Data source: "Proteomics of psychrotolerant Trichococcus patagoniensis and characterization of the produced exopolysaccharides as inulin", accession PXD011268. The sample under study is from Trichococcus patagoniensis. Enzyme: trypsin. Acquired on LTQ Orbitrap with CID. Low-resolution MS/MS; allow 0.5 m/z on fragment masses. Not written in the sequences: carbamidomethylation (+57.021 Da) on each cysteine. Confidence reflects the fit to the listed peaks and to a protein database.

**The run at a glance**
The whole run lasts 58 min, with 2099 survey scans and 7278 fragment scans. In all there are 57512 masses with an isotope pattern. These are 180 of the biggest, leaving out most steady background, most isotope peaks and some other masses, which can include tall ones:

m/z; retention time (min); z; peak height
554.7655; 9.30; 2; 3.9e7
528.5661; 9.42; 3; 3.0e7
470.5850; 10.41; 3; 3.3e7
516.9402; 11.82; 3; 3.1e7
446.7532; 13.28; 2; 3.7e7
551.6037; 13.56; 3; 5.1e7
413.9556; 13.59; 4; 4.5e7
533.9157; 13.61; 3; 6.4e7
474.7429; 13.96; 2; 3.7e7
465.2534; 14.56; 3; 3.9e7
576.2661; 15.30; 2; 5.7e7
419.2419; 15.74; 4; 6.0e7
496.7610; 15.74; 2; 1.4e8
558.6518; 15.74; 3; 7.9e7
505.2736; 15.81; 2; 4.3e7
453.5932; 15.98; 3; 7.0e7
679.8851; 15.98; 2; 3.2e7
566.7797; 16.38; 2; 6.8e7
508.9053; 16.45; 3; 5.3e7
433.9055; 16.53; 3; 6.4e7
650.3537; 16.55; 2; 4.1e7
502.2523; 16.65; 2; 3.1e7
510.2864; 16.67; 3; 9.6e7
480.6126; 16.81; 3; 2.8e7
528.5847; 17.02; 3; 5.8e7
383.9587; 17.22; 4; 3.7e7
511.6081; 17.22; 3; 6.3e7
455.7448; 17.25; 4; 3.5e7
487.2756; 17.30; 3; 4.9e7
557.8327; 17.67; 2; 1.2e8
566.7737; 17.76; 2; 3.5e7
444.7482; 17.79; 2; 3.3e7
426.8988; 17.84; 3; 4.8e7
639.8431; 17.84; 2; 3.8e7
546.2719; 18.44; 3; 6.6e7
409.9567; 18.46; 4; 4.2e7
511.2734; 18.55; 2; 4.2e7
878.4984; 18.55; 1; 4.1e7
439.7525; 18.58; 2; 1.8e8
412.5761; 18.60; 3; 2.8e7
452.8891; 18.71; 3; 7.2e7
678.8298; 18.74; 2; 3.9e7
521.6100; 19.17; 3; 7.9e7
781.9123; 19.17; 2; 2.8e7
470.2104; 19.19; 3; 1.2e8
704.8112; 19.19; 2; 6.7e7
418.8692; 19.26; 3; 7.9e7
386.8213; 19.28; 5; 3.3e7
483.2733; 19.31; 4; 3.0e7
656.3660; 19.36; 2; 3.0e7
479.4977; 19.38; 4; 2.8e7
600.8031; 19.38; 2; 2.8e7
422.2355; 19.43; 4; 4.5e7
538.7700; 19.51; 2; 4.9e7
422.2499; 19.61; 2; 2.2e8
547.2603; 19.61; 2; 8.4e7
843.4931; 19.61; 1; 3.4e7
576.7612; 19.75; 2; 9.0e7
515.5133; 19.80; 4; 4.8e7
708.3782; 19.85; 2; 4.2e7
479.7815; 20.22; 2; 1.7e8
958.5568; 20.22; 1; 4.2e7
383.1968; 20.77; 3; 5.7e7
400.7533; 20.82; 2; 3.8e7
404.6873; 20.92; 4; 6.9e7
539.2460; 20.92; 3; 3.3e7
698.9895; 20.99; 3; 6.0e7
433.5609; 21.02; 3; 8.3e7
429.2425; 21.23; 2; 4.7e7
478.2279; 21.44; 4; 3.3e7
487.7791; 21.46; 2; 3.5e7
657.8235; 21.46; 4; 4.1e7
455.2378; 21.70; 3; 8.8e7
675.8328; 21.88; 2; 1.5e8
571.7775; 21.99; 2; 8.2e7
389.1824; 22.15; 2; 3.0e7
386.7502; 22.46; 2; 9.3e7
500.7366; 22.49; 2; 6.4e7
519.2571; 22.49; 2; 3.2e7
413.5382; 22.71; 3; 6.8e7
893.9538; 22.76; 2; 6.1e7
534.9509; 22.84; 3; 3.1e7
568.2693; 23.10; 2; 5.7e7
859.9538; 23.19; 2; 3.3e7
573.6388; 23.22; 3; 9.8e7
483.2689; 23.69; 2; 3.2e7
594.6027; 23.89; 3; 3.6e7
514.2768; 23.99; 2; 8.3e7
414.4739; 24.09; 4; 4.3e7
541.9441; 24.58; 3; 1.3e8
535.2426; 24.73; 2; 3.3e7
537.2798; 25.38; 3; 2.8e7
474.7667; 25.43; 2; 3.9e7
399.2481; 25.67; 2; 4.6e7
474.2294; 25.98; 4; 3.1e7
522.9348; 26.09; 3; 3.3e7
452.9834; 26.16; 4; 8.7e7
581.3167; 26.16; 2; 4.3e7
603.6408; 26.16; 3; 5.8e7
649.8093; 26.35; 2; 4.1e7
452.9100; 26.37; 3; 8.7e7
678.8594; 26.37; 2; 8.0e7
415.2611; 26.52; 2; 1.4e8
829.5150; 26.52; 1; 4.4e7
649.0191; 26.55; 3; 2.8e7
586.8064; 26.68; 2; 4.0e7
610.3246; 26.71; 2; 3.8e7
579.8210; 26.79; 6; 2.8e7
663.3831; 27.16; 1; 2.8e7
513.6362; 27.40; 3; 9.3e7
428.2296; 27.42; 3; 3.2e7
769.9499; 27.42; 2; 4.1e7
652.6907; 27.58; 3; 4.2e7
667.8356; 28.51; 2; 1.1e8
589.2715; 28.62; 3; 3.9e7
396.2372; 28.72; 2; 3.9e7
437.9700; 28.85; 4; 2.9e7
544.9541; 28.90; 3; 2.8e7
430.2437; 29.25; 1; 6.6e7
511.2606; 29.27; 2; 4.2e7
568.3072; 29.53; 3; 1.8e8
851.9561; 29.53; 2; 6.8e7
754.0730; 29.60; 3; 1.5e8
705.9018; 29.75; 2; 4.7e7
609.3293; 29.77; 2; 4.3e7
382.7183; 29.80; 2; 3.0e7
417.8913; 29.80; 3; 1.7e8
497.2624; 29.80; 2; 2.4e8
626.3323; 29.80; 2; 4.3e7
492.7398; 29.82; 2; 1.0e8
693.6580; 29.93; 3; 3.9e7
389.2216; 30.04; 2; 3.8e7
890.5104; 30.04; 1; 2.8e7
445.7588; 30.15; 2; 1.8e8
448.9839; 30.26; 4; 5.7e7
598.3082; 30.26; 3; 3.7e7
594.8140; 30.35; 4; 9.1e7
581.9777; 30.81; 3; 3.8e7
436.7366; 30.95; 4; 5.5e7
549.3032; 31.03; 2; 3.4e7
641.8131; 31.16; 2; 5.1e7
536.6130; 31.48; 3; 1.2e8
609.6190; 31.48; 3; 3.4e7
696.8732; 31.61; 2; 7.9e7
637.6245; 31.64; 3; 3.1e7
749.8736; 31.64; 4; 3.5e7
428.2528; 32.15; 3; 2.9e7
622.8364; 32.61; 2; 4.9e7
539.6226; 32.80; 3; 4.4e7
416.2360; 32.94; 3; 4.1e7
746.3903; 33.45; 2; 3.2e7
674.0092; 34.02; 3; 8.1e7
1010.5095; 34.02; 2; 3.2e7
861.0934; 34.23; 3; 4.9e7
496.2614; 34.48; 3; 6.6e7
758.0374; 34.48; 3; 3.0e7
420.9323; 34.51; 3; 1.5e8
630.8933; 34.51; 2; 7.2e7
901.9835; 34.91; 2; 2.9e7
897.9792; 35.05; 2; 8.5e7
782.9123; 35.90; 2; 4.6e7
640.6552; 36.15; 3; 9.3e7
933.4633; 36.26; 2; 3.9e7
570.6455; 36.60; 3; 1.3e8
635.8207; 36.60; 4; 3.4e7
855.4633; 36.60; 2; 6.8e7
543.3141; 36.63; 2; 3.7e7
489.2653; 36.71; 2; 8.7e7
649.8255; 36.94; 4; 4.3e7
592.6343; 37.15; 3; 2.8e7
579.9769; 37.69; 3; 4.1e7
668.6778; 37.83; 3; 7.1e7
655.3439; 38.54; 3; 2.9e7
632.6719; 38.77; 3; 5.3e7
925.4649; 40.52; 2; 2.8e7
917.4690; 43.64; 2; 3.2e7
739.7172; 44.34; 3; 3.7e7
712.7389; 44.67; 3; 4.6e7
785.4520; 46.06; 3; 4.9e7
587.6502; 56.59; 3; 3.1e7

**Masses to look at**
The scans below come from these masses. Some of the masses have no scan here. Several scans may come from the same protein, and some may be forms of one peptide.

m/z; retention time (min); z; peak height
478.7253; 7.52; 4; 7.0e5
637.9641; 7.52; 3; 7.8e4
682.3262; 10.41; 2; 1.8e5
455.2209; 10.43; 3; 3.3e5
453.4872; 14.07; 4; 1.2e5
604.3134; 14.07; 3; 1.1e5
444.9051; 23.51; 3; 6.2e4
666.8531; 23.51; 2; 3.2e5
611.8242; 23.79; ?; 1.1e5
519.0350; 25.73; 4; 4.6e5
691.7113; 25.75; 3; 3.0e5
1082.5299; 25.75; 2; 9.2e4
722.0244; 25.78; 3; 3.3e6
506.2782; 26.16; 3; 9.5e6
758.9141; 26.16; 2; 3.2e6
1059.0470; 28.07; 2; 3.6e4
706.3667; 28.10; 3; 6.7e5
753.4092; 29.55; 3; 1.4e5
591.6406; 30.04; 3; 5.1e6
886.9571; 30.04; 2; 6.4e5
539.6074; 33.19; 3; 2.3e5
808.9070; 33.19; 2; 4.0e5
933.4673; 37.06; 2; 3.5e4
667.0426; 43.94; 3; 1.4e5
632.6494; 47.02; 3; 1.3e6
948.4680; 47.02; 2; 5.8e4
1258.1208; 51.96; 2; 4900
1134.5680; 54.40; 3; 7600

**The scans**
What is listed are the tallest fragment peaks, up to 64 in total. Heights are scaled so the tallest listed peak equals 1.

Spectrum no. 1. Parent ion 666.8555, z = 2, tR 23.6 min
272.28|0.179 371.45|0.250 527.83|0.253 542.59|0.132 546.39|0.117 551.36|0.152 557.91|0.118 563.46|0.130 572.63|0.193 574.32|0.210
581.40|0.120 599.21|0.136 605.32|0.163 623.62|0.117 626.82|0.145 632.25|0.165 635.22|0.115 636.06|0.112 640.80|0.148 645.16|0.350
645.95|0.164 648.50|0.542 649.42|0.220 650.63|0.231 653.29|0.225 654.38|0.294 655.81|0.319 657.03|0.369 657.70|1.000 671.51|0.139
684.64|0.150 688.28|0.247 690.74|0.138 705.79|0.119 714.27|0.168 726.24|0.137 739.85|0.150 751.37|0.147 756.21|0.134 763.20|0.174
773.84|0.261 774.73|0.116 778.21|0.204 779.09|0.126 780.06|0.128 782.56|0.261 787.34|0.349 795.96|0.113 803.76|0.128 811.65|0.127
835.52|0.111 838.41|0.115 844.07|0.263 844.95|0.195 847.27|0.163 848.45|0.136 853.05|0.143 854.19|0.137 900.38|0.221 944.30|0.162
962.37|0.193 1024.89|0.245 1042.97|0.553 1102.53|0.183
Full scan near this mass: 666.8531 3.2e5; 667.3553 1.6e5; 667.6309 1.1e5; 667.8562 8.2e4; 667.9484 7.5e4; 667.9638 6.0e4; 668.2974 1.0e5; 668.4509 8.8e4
Fragment annotation: y6 (688.28), y7 (787.34), y8 (900.38), y10 (1102.53), b6 (645.16), b9 (962.37), b9-18 (944.30), parent-18(2+) (657.70)
Interpretation: TETTLVTESVPR
Confidence: 0.98
From: Cell elongation-specific peptidoglycan D,D-transpeptidase (C8U37_10711, A0A2T5ILE0)

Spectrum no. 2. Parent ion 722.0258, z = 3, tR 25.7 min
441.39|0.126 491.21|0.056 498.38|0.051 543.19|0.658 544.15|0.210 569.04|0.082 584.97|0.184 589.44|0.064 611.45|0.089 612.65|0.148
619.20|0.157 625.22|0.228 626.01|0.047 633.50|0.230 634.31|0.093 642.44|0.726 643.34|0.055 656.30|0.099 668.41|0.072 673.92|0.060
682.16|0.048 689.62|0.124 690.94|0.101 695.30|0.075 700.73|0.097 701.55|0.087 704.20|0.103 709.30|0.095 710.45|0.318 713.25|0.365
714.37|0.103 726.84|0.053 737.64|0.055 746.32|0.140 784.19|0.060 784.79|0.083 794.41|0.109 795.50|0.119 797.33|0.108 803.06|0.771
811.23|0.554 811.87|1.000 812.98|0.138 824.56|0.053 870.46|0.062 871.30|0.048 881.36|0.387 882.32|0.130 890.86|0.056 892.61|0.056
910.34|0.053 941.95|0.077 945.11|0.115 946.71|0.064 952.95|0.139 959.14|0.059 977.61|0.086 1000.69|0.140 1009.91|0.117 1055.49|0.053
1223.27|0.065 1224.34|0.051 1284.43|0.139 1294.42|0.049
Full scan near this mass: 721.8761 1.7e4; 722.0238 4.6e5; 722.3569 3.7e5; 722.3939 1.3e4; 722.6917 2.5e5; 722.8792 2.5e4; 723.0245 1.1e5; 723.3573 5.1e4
Fragment annotation: y5 (543.19), y6 (656.30), y7 (713.25), y8 (784.19), y9 (881.36), y9(2+) (441.39), y10(2+) (498.38), y13(2+) (612.65), y14 (1294.42), b12 (1055.49), b13(2+) (584.97), b14(2+) (642.44), b15(2+) (690.94), b18(2+) (811.87), b21(2+) (952.95), b22(2+) (1009.91), y7-18 (695.30), y5 isotope (544.15), y7 isotope (714.37), y9 isotope (882.32)
Interpretation: GGGRPDMAQAGGNNPAGIPDALK
Confidence: 0.99
From: Alanine--tRNA ligase (alaS, A0A2T5IR94)

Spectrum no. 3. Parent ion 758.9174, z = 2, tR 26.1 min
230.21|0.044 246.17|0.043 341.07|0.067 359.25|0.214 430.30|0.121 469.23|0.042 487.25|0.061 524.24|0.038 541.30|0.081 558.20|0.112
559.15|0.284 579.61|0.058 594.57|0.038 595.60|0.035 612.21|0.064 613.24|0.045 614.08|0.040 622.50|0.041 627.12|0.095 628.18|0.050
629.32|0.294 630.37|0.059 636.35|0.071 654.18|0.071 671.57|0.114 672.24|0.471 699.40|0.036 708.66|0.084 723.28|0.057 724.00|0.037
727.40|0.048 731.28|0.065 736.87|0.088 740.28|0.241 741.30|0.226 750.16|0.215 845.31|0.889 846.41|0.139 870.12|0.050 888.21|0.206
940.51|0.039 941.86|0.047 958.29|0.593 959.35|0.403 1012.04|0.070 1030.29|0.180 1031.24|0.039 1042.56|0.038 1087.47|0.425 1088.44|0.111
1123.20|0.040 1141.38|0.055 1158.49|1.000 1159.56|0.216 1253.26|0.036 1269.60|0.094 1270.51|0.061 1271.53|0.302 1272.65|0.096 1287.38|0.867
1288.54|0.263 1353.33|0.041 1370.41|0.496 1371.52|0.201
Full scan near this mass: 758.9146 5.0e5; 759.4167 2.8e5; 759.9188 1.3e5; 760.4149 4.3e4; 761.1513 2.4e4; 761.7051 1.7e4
Fragment annotation: y2 (246.17), y4 (487.25), y5 (558.20), y6 (629.32), y8 (845.31), y9 (958.29), y10 (1087.47), y11 (1158.49), y12 (1287.38), y13(2+) (708.66), b4 (430.30), b5 (559.15), b6 (672.24), b8 (888.21), b10 (1030.29), b12 (1271.53), b13 (1370.41), y4-18 (469.23), y6-17 (612.21), y7-18 (740.28), y9-18 (940.51), y12-18 (1269.60), b3-18 (341.07), b6-18 (654.18), b11-17 (1141.38), a7 (731.28), y3 or b3 (359.25), y5-17 or b5-18 (541.30), y6 isotope (630.37), y8 isotope (846.41), b10 isotope (1031.24), y10 isotope (1088.44), y11 isotope (1159.56), b12 isotope (1272.65), y12 isotope (1288.54), b13 isotope (1371.52)
Interpretation: TKEAELSEAAQLVK
Confidence: 0.99
From: Alanine--tRNA ligase (alaS, A0A2T5IR94)

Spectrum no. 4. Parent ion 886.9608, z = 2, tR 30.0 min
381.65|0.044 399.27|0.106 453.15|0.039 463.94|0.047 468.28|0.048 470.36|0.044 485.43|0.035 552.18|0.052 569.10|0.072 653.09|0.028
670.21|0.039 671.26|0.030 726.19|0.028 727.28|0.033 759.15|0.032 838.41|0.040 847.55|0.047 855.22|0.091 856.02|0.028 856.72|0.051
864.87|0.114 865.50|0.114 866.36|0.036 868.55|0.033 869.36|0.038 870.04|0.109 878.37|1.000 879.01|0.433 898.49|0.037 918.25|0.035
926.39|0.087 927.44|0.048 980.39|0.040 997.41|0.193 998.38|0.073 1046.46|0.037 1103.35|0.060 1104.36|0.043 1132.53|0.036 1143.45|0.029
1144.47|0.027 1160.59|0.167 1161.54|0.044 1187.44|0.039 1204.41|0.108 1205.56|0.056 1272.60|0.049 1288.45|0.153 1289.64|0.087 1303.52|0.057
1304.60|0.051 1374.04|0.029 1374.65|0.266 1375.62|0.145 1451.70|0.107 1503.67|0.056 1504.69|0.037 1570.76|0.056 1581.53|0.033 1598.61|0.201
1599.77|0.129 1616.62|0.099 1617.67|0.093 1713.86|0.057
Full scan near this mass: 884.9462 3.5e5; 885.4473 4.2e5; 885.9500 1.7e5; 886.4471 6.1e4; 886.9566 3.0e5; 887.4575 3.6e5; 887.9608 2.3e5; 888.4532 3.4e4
Fragment annotation: y7 (918.25), y8 (1046.46), y9 (1103.35), y10 (1204.41), y11 (1303.52), y12 (1374.65), y13 (1503.67), y14 (1616.62), b3 (399.27), b5 (569.10), b6 (670.21), b7 (727.28), b8 (855.22), b9 (926.39), b10 (997.41), b11 (1160.59), b12 (1288.45), b13 (1451.70), b14 (1598.61), y5-17 (759.15), y10-17 (1187.44), b4-17 (453.15), b6-17 (653.09), b8-17 (838.41), b10-17 (980.39), b11-17 (1143.45), b14-17 (1581.53), a11 (1132.53), a14 (1570.76), b8 isotope (856.02), b9 isotope (927.44), b10 isotope (998.38), y9 isotope (1104.36), b11 isotope (1161.54), y10 isotope (1205.56), b12 isotope (1289.64), y11 isotope (1304.60), y12 isotope (1375.62), y13 isotope (1504.69), b14 isotope (1599.77), y14 isotope (1617.67)
Interpretation: RIEAVTGQAAYQYFR
Confidence: 0.99
From: Alanine--tRNA ligase (alaS, A0A2T5IR94)

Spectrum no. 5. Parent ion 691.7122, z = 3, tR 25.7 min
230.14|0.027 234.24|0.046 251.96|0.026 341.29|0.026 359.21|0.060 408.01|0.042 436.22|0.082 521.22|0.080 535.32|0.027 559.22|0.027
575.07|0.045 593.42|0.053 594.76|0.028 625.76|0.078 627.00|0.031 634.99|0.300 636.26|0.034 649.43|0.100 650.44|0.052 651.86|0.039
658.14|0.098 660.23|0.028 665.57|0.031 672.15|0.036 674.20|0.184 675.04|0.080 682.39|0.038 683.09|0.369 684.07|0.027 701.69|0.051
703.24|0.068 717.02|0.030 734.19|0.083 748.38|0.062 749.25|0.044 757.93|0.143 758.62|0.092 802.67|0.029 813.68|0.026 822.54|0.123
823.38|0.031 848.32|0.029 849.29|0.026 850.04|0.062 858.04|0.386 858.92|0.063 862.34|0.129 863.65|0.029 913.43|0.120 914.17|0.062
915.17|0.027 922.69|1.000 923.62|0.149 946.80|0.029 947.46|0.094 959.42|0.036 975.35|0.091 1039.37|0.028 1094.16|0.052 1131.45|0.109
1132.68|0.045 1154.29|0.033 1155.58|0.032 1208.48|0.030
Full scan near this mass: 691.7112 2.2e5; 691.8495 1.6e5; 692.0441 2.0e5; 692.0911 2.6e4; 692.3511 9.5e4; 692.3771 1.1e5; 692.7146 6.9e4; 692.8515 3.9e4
Fragment annotation: y7 (802.67), y11(2+) (593.42), y14(2+) (757.93), y15(2+) (822.54), y16(2+) (858.04), y17(2+) (922.69), b5 (559.22), b9 (959.42), y12(2+) or y18(3+) (658.14), b17(2+) or y17-18(2+) (913.43)
Interpretation: TKEAELSEAAQLVKAQQTK
Confidence: 0.99
From: Alanine--tRNA ligase (alaS, A0A2T5IR94)

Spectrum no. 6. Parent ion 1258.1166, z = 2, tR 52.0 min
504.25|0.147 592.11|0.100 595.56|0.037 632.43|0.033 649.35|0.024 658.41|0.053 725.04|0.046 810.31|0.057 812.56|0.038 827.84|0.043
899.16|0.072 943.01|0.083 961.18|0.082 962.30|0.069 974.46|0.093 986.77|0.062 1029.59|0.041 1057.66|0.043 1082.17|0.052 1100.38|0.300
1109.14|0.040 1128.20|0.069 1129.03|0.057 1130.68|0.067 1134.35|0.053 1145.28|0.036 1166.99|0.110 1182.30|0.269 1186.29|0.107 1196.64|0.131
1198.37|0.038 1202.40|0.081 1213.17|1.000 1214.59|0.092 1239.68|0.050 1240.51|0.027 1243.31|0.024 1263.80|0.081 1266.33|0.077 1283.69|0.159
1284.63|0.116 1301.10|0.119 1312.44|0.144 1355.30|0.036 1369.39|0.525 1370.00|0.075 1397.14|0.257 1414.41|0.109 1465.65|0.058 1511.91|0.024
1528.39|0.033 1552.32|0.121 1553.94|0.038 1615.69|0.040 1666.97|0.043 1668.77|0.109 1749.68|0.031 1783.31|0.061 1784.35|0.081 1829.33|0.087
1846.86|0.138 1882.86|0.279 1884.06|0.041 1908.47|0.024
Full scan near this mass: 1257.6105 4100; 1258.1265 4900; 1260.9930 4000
Fragment annotation: y6 (592.11), y7 (649.35), y9 (899.16), y11 (1100.38), y12 (1213.17), y13 (1312.44), y14 (1369.39), y17 (1668.77), y19 (1882.86), b9 (961.18), b11 (1145.28), b12 (1202.40), b14 (1414.41), b15 (1528.39), b16 (1615.69), y11-18 (1082.17), y15-17 (1465.65), b9-18 (943.01), b11-17 (1128.20), b11-17 isotope (1129.03), y19 isotope (1884.06)
Interpretation: STSNEIVDDALGVINSSYGMGSAVK at M+1
Confidence: 0.99
From: Cell elongation-specific peptidoglycan D,D-transpeptidase (C8U37_10711, A0A2T5ILE0)

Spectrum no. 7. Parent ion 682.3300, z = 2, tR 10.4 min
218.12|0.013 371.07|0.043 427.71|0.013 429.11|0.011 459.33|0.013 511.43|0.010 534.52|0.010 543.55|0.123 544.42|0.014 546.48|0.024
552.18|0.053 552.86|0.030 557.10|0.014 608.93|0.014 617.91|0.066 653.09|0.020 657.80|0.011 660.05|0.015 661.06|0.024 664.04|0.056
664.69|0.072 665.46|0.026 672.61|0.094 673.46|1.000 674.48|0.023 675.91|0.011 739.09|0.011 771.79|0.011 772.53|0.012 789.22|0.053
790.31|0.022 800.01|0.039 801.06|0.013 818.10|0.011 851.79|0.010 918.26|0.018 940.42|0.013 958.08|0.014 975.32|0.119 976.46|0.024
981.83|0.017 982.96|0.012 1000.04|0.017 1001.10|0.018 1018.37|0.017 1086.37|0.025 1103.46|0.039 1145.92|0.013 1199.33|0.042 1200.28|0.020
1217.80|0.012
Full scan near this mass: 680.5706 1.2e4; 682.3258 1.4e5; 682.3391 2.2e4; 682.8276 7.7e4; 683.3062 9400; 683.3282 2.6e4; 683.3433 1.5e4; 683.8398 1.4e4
Fragment annotation: y7 (789.22), y9 (975.32), y10 (1103.46), y10(2+) (552.18), y11(2+) (617.91), y10-17 (1086.37), b3-18 (371.07), b7-18 (800.01), b11-18 (1199.33), a6 (661.06), y10-18(2+) or y10-17(2+) (543.55), parent-18(2+) (673.46), y7 isotope (790.31), y9 isotope (976.46)
Interpretation: EMQGENESLKAK
Confidence: 0.99
From: Alanine--tRNA ligase (alaS, A0A2T5IR94)

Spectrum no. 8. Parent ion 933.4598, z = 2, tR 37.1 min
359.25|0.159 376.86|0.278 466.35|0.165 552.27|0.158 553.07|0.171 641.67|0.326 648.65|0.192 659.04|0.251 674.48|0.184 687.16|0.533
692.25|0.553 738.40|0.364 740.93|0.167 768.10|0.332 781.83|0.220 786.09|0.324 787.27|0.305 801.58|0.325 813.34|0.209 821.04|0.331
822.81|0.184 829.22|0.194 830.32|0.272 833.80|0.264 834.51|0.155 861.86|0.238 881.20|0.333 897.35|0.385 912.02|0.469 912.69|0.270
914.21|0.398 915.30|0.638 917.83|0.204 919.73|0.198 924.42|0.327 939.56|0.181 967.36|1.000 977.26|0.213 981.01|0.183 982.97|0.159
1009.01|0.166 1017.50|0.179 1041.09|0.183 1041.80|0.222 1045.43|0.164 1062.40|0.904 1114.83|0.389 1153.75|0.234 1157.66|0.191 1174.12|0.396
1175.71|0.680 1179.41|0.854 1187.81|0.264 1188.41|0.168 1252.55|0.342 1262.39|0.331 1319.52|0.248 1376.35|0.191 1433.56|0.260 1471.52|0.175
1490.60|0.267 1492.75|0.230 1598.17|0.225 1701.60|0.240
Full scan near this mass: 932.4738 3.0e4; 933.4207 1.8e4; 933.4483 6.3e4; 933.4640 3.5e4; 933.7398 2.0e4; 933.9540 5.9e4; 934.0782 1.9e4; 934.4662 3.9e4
Fragment annotation: y3 (376.86), y6 (692.25), y7 (821.04), y10 (1062.40), y11 (1175.71), y12 (1262.39), y13 (1319.52), y14 (1433.56), y15(2+) (781.83), b12 (1174.12), b14 (1376.35), y16-18(2+) (830.32), b8-18 (786.09), b10-18 (914.21), b15-18 (1471.52), b17-18 (1701.60), b11 or y10-17 (1045.43), parent-18(2+) (924.42)
Interpretation: STDENGSLGALETTLETK
Confidence: 0.99
From: Cell elongation-specific peptidoglycan D,D-transpeptidase (C8U37_10711, A0A2T5ILE0)

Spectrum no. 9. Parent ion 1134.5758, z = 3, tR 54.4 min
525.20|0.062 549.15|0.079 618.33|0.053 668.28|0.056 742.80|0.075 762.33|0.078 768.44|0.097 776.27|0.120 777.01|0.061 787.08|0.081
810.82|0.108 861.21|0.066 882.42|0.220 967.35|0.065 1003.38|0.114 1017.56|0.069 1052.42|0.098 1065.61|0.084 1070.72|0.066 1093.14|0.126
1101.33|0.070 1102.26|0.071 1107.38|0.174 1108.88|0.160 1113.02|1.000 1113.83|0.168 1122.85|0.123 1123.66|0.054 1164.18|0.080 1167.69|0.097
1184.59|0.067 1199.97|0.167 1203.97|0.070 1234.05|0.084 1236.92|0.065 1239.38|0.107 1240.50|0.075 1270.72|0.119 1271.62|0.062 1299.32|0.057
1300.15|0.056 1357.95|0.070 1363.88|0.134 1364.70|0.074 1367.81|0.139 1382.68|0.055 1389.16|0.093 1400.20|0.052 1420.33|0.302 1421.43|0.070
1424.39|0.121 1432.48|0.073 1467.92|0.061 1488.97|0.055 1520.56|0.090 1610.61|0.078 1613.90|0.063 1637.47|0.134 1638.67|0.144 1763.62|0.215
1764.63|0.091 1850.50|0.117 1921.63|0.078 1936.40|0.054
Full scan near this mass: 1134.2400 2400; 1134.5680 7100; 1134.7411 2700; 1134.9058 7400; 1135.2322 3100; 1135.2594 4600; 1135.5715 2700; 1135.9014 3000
Fragment annotation: y7 (861.21), y9 (1003.38), y10 (1102.26), y11 (1239.38), y12 (1367.81), y14(2+) (776.27), y16 (1763.62), y16(2+) (882.42), y18(2+) (967.35), y21(2+) (1108.88), b14 (1299.32), b18 (1637.47), b22(2+) (1017.56), b25(2+) (1199.97), b27(2+) (1270.72), b28(2+) (1363.88), b29(2+) (1420.33), b31(2+) (1520.56), b18-17(2+) or b18-18(2+) (810.82), y11 isotope (1240.50), b14 isotope (1300.15), y16 isotope (1764.63)
Interpretation: GGGRPDM(+15.99)AQAGGNNPAGIPDALKHVAAWIAENTK at M+1
Confidence: 0.80
Alternatives: GGGRPDM(+15.99)AQAGGN(+0.98)NPAGIPDALKHVAAWIAENTK - 0.05
The 1 Da shift has two readings: isotope or deamidation.
From: Alanine--tRNA ligase (alaS, A0A2T5IR94)

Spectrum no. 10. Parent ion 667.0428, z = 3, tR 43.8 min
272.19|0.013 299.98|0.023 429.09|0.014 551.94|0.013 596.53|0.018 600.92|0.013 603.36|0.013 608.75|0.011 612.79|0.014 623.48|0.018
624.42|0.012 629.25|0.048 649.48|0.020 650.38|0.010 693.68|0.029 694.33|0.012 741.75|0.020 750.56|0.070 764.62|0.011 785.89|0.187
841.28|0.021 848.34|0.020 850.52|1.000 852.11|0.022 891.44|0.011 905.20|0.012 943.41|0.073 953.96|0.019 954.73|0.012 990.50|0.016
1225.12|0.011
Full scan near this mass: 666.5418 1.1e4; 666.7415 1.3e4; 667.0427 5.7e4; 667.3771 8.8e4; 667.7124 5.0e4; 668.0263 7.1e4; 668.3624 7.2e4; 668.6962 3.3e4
Fragment annotation: y9 (990.50), y13(2+) (693.68), y14(2+) (750.56), y15(2+) (785.89), y16(2+) (850.52), y17(2+) (943.41), y17(3+) (629.25), b2 (299.98), y16-18(2+) (841.28)
Interpretation: IWEALPVVTVETTVDKAK
Confidence: 0.90
From: Alanine--tRNA ligase (alaS, A0A2T5IR94)

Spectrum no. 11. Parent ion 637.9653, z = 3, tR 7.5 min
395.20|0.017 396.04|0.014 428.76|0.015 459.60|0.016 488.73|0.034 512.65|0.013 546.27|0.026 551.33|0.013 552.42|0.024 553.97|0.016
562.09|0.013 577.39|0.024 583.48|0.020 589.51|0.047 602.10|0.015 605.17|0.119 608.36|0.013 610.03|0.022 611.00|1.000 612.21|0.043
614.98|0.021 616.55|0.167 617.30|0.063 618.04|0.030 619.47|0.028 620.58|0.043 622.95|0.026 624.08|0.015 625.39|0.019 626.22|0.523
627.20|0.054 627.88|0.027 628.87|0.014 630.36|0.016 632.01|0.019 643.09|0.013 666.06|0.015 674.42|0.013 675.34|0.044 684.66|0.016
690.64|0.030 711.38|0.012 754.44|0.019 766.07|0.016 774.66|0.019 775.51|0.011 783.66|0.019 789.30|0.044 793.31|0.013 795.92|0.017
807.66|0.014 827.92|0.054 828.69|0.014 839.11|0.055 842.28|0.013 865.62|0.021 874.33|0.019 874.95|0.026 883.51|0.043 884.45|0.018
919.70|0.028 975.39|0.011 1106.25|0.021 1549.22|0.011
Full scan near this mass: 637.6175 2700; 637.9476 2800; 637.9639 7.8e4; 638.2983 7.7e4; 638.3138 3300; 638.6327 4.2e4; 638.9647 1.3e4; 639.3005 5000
Fragment annotation: y5 (546.27), y6 (675.34), y7 (789.30), y11(2+) (626.22), y12(2+) (690.64), y14(2+) (827.92), b10(2+) (619.47), y11-18(2+) (616.55), b9-17 (1106.25), b10-17(2+) (611.00)
Interpretation: QEM(+15.99)KEM(+15.99)QGENESLKAK
Confidence: 0.99
From: Alanine--tRNA ligase (alaS, A0A2T5IR94)

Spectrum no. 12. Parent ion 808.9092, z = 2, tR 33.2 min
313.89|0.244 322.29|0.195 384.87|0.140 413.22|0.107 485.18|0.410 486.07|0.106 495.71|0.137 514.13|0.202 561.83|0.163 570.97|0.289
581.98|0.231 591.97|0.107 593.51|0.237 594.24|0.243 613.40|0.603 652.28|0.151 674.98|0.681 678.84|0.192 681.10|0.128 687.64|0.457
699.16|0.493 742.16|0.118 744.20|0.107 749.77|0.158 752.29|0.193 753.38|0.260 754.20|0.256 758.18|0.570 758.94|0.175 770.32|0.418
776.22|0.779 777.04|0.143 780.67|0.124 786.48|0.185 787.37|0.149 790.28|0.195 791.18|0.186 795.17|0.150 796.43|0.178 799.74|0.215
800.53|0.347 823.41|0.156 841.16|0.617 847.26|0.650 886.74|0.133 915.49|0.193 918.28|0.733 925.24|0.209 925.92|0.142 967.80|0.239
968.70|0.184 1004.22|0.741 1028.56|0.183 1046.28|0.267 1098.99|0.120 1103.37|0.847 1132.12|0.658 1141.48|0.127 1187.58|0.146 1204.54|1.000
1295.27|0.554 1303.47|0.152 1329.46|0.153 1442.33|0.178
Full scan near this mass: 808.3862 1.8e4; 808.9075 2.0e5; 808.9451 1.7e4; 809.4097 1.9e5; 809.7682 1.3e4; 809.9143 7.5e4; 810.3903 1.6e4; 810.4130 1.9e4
Against scan 4, the neutral mass is about 156.10 Da lighter. Recurring here: scan 4's y7, y8, y9, y10 and y11. Moved by the same mass: that scan's b5 to 413.22 (b4 here), b6 to 514.13 (b5 here), b7 to 570.97 (b6 here), b8 to 699.16 (b7 here), b9 to 770.32 (b8 here).
Fragment annotation: y3 (485.18), y4 (613.40), y5 (776.22), y6 (847.26), y7 (918.28), y8 (1046.28), y9 (1103.37), y10 (1204.54), y11 (1303.47), y11(2+) (652.28), y12(2+) (687.64), b3 (313.89), b4 (413.22), b5 (514.13), b6 (570.97), b7 (699.16), b8 (770.32), b9 (841.16), b10 (1004.22), b12 (1295.27), b13 (1442.33), y5-18 (758.18), b7-18 (681.10), b8-18 or y13(2+) (752.29), parent-18(2+) (799.74), parent-17(2+) (800.53), y5 isotope (777.04)
Interpretation: IEAVTGQAAYQYFR
Confidence: 0.99
From: Alanine--tRNA ligase (alaS, A0A2T5IR94)

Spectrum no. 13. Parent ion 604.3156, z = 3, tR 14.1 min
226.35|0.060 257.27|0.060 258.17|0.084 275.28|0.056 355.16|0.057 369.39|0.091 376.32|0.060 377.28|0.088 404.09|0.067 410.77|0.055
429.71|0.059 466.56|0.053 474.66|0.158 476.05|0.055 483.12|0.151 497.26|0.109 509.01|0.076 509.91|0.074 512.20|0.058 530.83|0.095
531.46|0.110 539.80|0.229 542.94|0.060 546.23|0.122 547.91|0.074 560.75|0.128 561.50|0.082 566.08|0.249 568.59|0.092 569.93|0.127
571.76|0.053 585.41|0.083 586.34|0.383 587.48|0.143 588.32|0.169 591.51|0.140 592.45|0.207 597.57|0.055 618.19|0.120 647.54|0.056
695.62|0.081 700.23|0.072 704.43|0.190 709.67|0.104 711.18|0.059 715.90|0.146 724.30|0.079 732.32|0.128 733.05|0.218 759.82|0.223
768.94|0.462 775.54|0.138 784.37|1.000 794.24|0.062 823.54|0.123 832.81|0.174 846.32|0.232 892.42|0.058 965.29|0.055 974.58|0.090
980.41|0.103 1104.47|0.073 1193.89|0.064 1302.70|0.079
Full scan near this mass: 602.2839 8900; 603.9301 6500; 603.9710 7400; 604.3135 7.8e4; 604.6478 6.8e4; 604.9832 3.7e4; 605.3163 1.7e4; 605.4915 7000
Fragment annotation: y3 (404.09), y5 (618.19), y6 (733.05), y7 (846.32), y8 (974.58), y11 (1302.70), y12(2+) (715.90), y13(2+) (784.37), y14(3+) (566.08), b4 (509.01), b6(2+) (355.16), b8 (965.29), b8(2+) (483.12), b9(2+) (539.80), b12(2+) (704.43), b13(2+) (768.94), b14(2+) (832.81), b9-18(2+) (530.83), b10-18(2+) (588.32), b13-18(2+) (759.82), b8-17(2+) or b8-18(2+) (474.66)
Interpretation: DKHKAEQQLDTIEQK
Confidence: 0.99
From: GTP diphosphokinase (C8U37_10946, A0A2T5IKE5)

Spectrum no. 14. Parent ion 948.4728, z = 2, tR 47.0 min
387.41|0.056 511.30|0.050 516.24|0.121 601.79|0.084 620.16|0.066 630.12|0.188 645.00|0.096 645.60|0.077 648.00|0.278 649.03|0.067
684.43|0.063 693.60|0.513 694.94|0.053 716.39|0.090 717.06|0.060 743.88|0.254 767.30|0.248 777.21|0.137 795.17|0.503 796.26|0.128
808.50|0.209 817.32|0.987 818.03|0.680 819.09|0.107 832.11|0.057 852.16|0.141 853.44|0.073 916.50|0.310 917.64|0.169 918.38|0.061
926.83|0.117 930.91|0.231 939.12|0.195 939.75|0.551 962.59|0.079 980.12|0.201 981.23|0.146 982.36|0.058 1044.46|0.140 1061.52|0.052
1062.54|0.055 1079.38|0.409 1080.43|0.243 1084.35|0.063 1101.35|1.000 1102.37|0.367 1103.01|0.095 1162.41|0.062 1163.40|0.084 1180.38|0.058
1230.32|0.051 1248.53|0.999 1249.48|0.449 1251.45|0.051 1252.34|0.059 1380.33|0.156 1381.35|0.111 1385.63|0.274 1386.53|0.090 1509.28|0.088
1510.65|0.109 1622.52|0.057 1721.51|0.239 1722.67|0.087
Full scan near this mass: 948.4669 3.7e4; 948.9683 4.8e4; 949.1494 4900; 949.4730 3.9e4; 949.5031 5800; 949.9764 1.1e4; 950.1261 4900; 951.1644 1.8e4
Fragment annotation: y4 (516.24), y5 (645.00), y6 (716.39), y7 (817.32), y8 (916.50), y9 (1044.46), y10 (1101.35), y11 (1248.53), y12 (1385.63), y12(2+) (693.60), y13(2+) (743.88), b4 (511.30), b5 (648.00), b6 (795.17), b7 (852.16), b8 (980.12), b9 (1079.38), b10 (1180.38), b11 (1251.45), b12 (1380.33), b13 (1509.28), b14 (1622.52), b15 (1721.51), y10-17 (1084.35), y11-18 (1230.32), y12-18(2+) (684.43), y14-18(2+) (808.50), b5-18 (630.12), b6-18 (777.21), b9-18 (1061.52), b10-18 (1162.41), b10-17 (1163.40), a5 (620.16), a6 (767.30), parent-18(2+) (939.75), b5 isotope (649.03), b6 isotope (796.26), y8 isotope (917.64), b8 isotope (981.23), b9 isotope (1080.43), y10 isotope (1102.37), y11 isotope (1249.48), b12 isotope (1381.35), y12 isotope (1386.53), b15 isotope (1722.67)
Interpretation: FDFTHFGQVTAEELVR
Confidence: 0.99
From: Alanine--tRNA ligase (alaS, A0A2T5IR94)

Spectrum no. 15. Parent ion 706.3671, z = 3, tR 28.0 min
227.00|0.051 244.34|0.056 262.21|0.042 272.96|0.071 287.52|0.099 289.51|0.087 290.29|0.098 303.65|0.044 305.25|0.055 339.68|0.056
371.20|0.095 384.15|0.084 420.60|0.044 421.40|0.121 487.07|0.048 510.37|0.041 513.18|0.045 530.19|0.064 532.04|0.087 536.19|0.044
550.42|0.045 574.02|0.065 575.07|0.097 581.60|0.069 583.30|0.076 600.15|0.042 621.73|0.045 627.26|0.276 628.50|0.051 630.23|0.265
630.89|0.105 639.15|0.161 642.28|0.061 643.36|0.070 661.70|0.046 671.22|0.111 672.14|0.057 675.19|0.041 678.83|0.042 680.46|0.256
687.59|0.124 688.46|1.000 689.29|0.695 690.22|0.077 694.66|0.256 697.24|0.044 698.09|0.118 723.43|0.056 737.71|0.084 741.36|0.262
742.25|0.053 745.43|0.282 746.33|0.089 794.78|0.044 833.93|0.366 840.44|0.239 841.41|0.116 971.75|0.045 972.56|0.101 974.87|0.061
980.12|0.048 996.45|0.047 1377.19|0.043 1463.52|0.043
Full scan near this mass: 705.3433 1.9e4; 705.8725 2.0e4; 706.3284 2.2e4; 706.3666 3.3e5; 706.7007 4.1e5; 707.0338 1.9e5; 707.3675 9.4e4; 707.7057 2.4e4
Fragment annotation: y5 (627.26), y6 (741.36), y6(2+) (371.20), y7 (840.44), b13(2+) (639.15), b14(2+) (688.46), y4-17 (513.18), y6-18 (723.43), b13-18(2+) (630.23), y6 isotope (742.25), y7 isotope (841.41)
Interpretation: DVLGNHANQAGSLVNPNQLR
Confidence: 0.90
From: Alanine--tRNA ligase (alaS, A0A2T5IR94)

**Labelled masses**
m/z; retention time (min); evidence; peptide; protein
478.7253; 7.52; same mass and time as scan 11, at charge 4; QEM(+15.99)KEM(+15.99)QGENESLKAK; alaS
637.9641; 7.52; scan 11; QEM(+15.99)KEM(+15.99)QGENESLKAK; alaS
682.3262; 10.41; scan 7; EMQGENESLKAK; alaS
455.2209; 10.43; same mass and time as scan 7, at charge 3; EMQGENESLKAK; alaS
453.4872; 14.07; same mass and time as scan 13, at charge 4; DKHKAEQQLDTIEQK; GTP diphosphokinase (A0A2T5IKE5)
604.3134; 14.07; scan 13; DKHKAEQQLDTIEQK; GTP diphosphokinase (A0A2T5IKE5)
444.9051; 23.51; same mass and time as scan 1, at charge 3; TETTLVTESVPR; Cell elongation-specific peptidoglycan D,D-transpeptidase (A0A2T5ILE0)
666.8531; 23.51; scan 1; TETTLVTESVPR; Cell elongation-specific peptidoglycan D,D-transpeptidase (A0A2T5ILE0)
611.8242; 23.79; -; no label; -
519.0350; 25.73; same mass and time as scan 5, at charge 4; TKEAELSEAAQLVKAQQTK; alaS
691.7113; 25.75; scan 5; TKEAELSEAAQLVKAQQTK; alaS
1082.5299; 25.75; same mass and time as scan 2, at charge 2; GGGRPDMAQAGGNNPAGIPDALK; alaS
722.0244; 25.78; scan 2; GGGRPDMAQAGGNNPAGIPDALK; alaS
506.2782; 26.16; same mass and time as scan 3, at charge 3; TKEAELSEAAQLVK; alaS
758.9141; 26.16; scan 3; TKEAELSEAAQLVK; alaS
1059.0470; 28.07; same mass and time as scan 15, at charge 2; DVLGNHANQAGSLVNPNQLR; alaS
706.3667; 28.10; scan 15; DVLGNHANQAGSLVNPNQLR; alaS
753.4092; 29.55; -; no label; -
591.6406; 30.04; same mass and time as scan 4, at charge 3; RIEAVTGQAAYQYFR; alaS
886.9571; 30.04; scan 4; RIEAVTGQAAYQYFR; alaS
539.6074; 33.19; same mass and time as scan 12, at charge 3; IEAVTGQAAYQYFR; alaS
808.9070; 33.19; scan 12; IEAVTGQAAYQYFR; alaS
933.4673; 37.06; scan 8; STDENGSLGALETTLETK; Cell elongation-specific peptidoglycan D,D-transpeptidase (A0A2T5ILE0)
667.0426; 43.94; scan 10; IWEALPVVTVETTVDKAK; alaS
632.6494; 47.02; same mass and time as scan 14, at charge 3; FDFTHFGQVTAEELVR; alaS
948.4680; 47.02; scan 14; FDFTHFGQVTAEELVR; alaS
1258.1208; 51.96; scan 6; STSNEIVDDALGVINSSYGMGSAVK at M+1; Cell elongation-specific peptidoglycan D,D-transpeptidase (A0A2T5ILE0)
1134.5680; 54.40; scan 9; GGGRPDM(+15.99)AQAGGNNPAGIPDALKHVAAWIAENTK at M+1 (uncertain); alaS

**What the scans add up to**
- Scans 1, 6 and 8: 3 peptides of Cell elongation-specific peptidoglycan D,D-transpeptidase (C8U37_10711, A0A2T5ILE0). These scans cover residues 55-66, 359-383 and 547-564 of its 682 residues.
- Scans 2, 3, 4, 5, 7, 9, 10, 11, 12, 14 and 15: 11 peptides of Alanine--tRNA ligase (alaS, A0A2T5IR94). These scans cover residues 581-616, 625-642, 699-732, 743-758 and 850-883 of its 883 residues.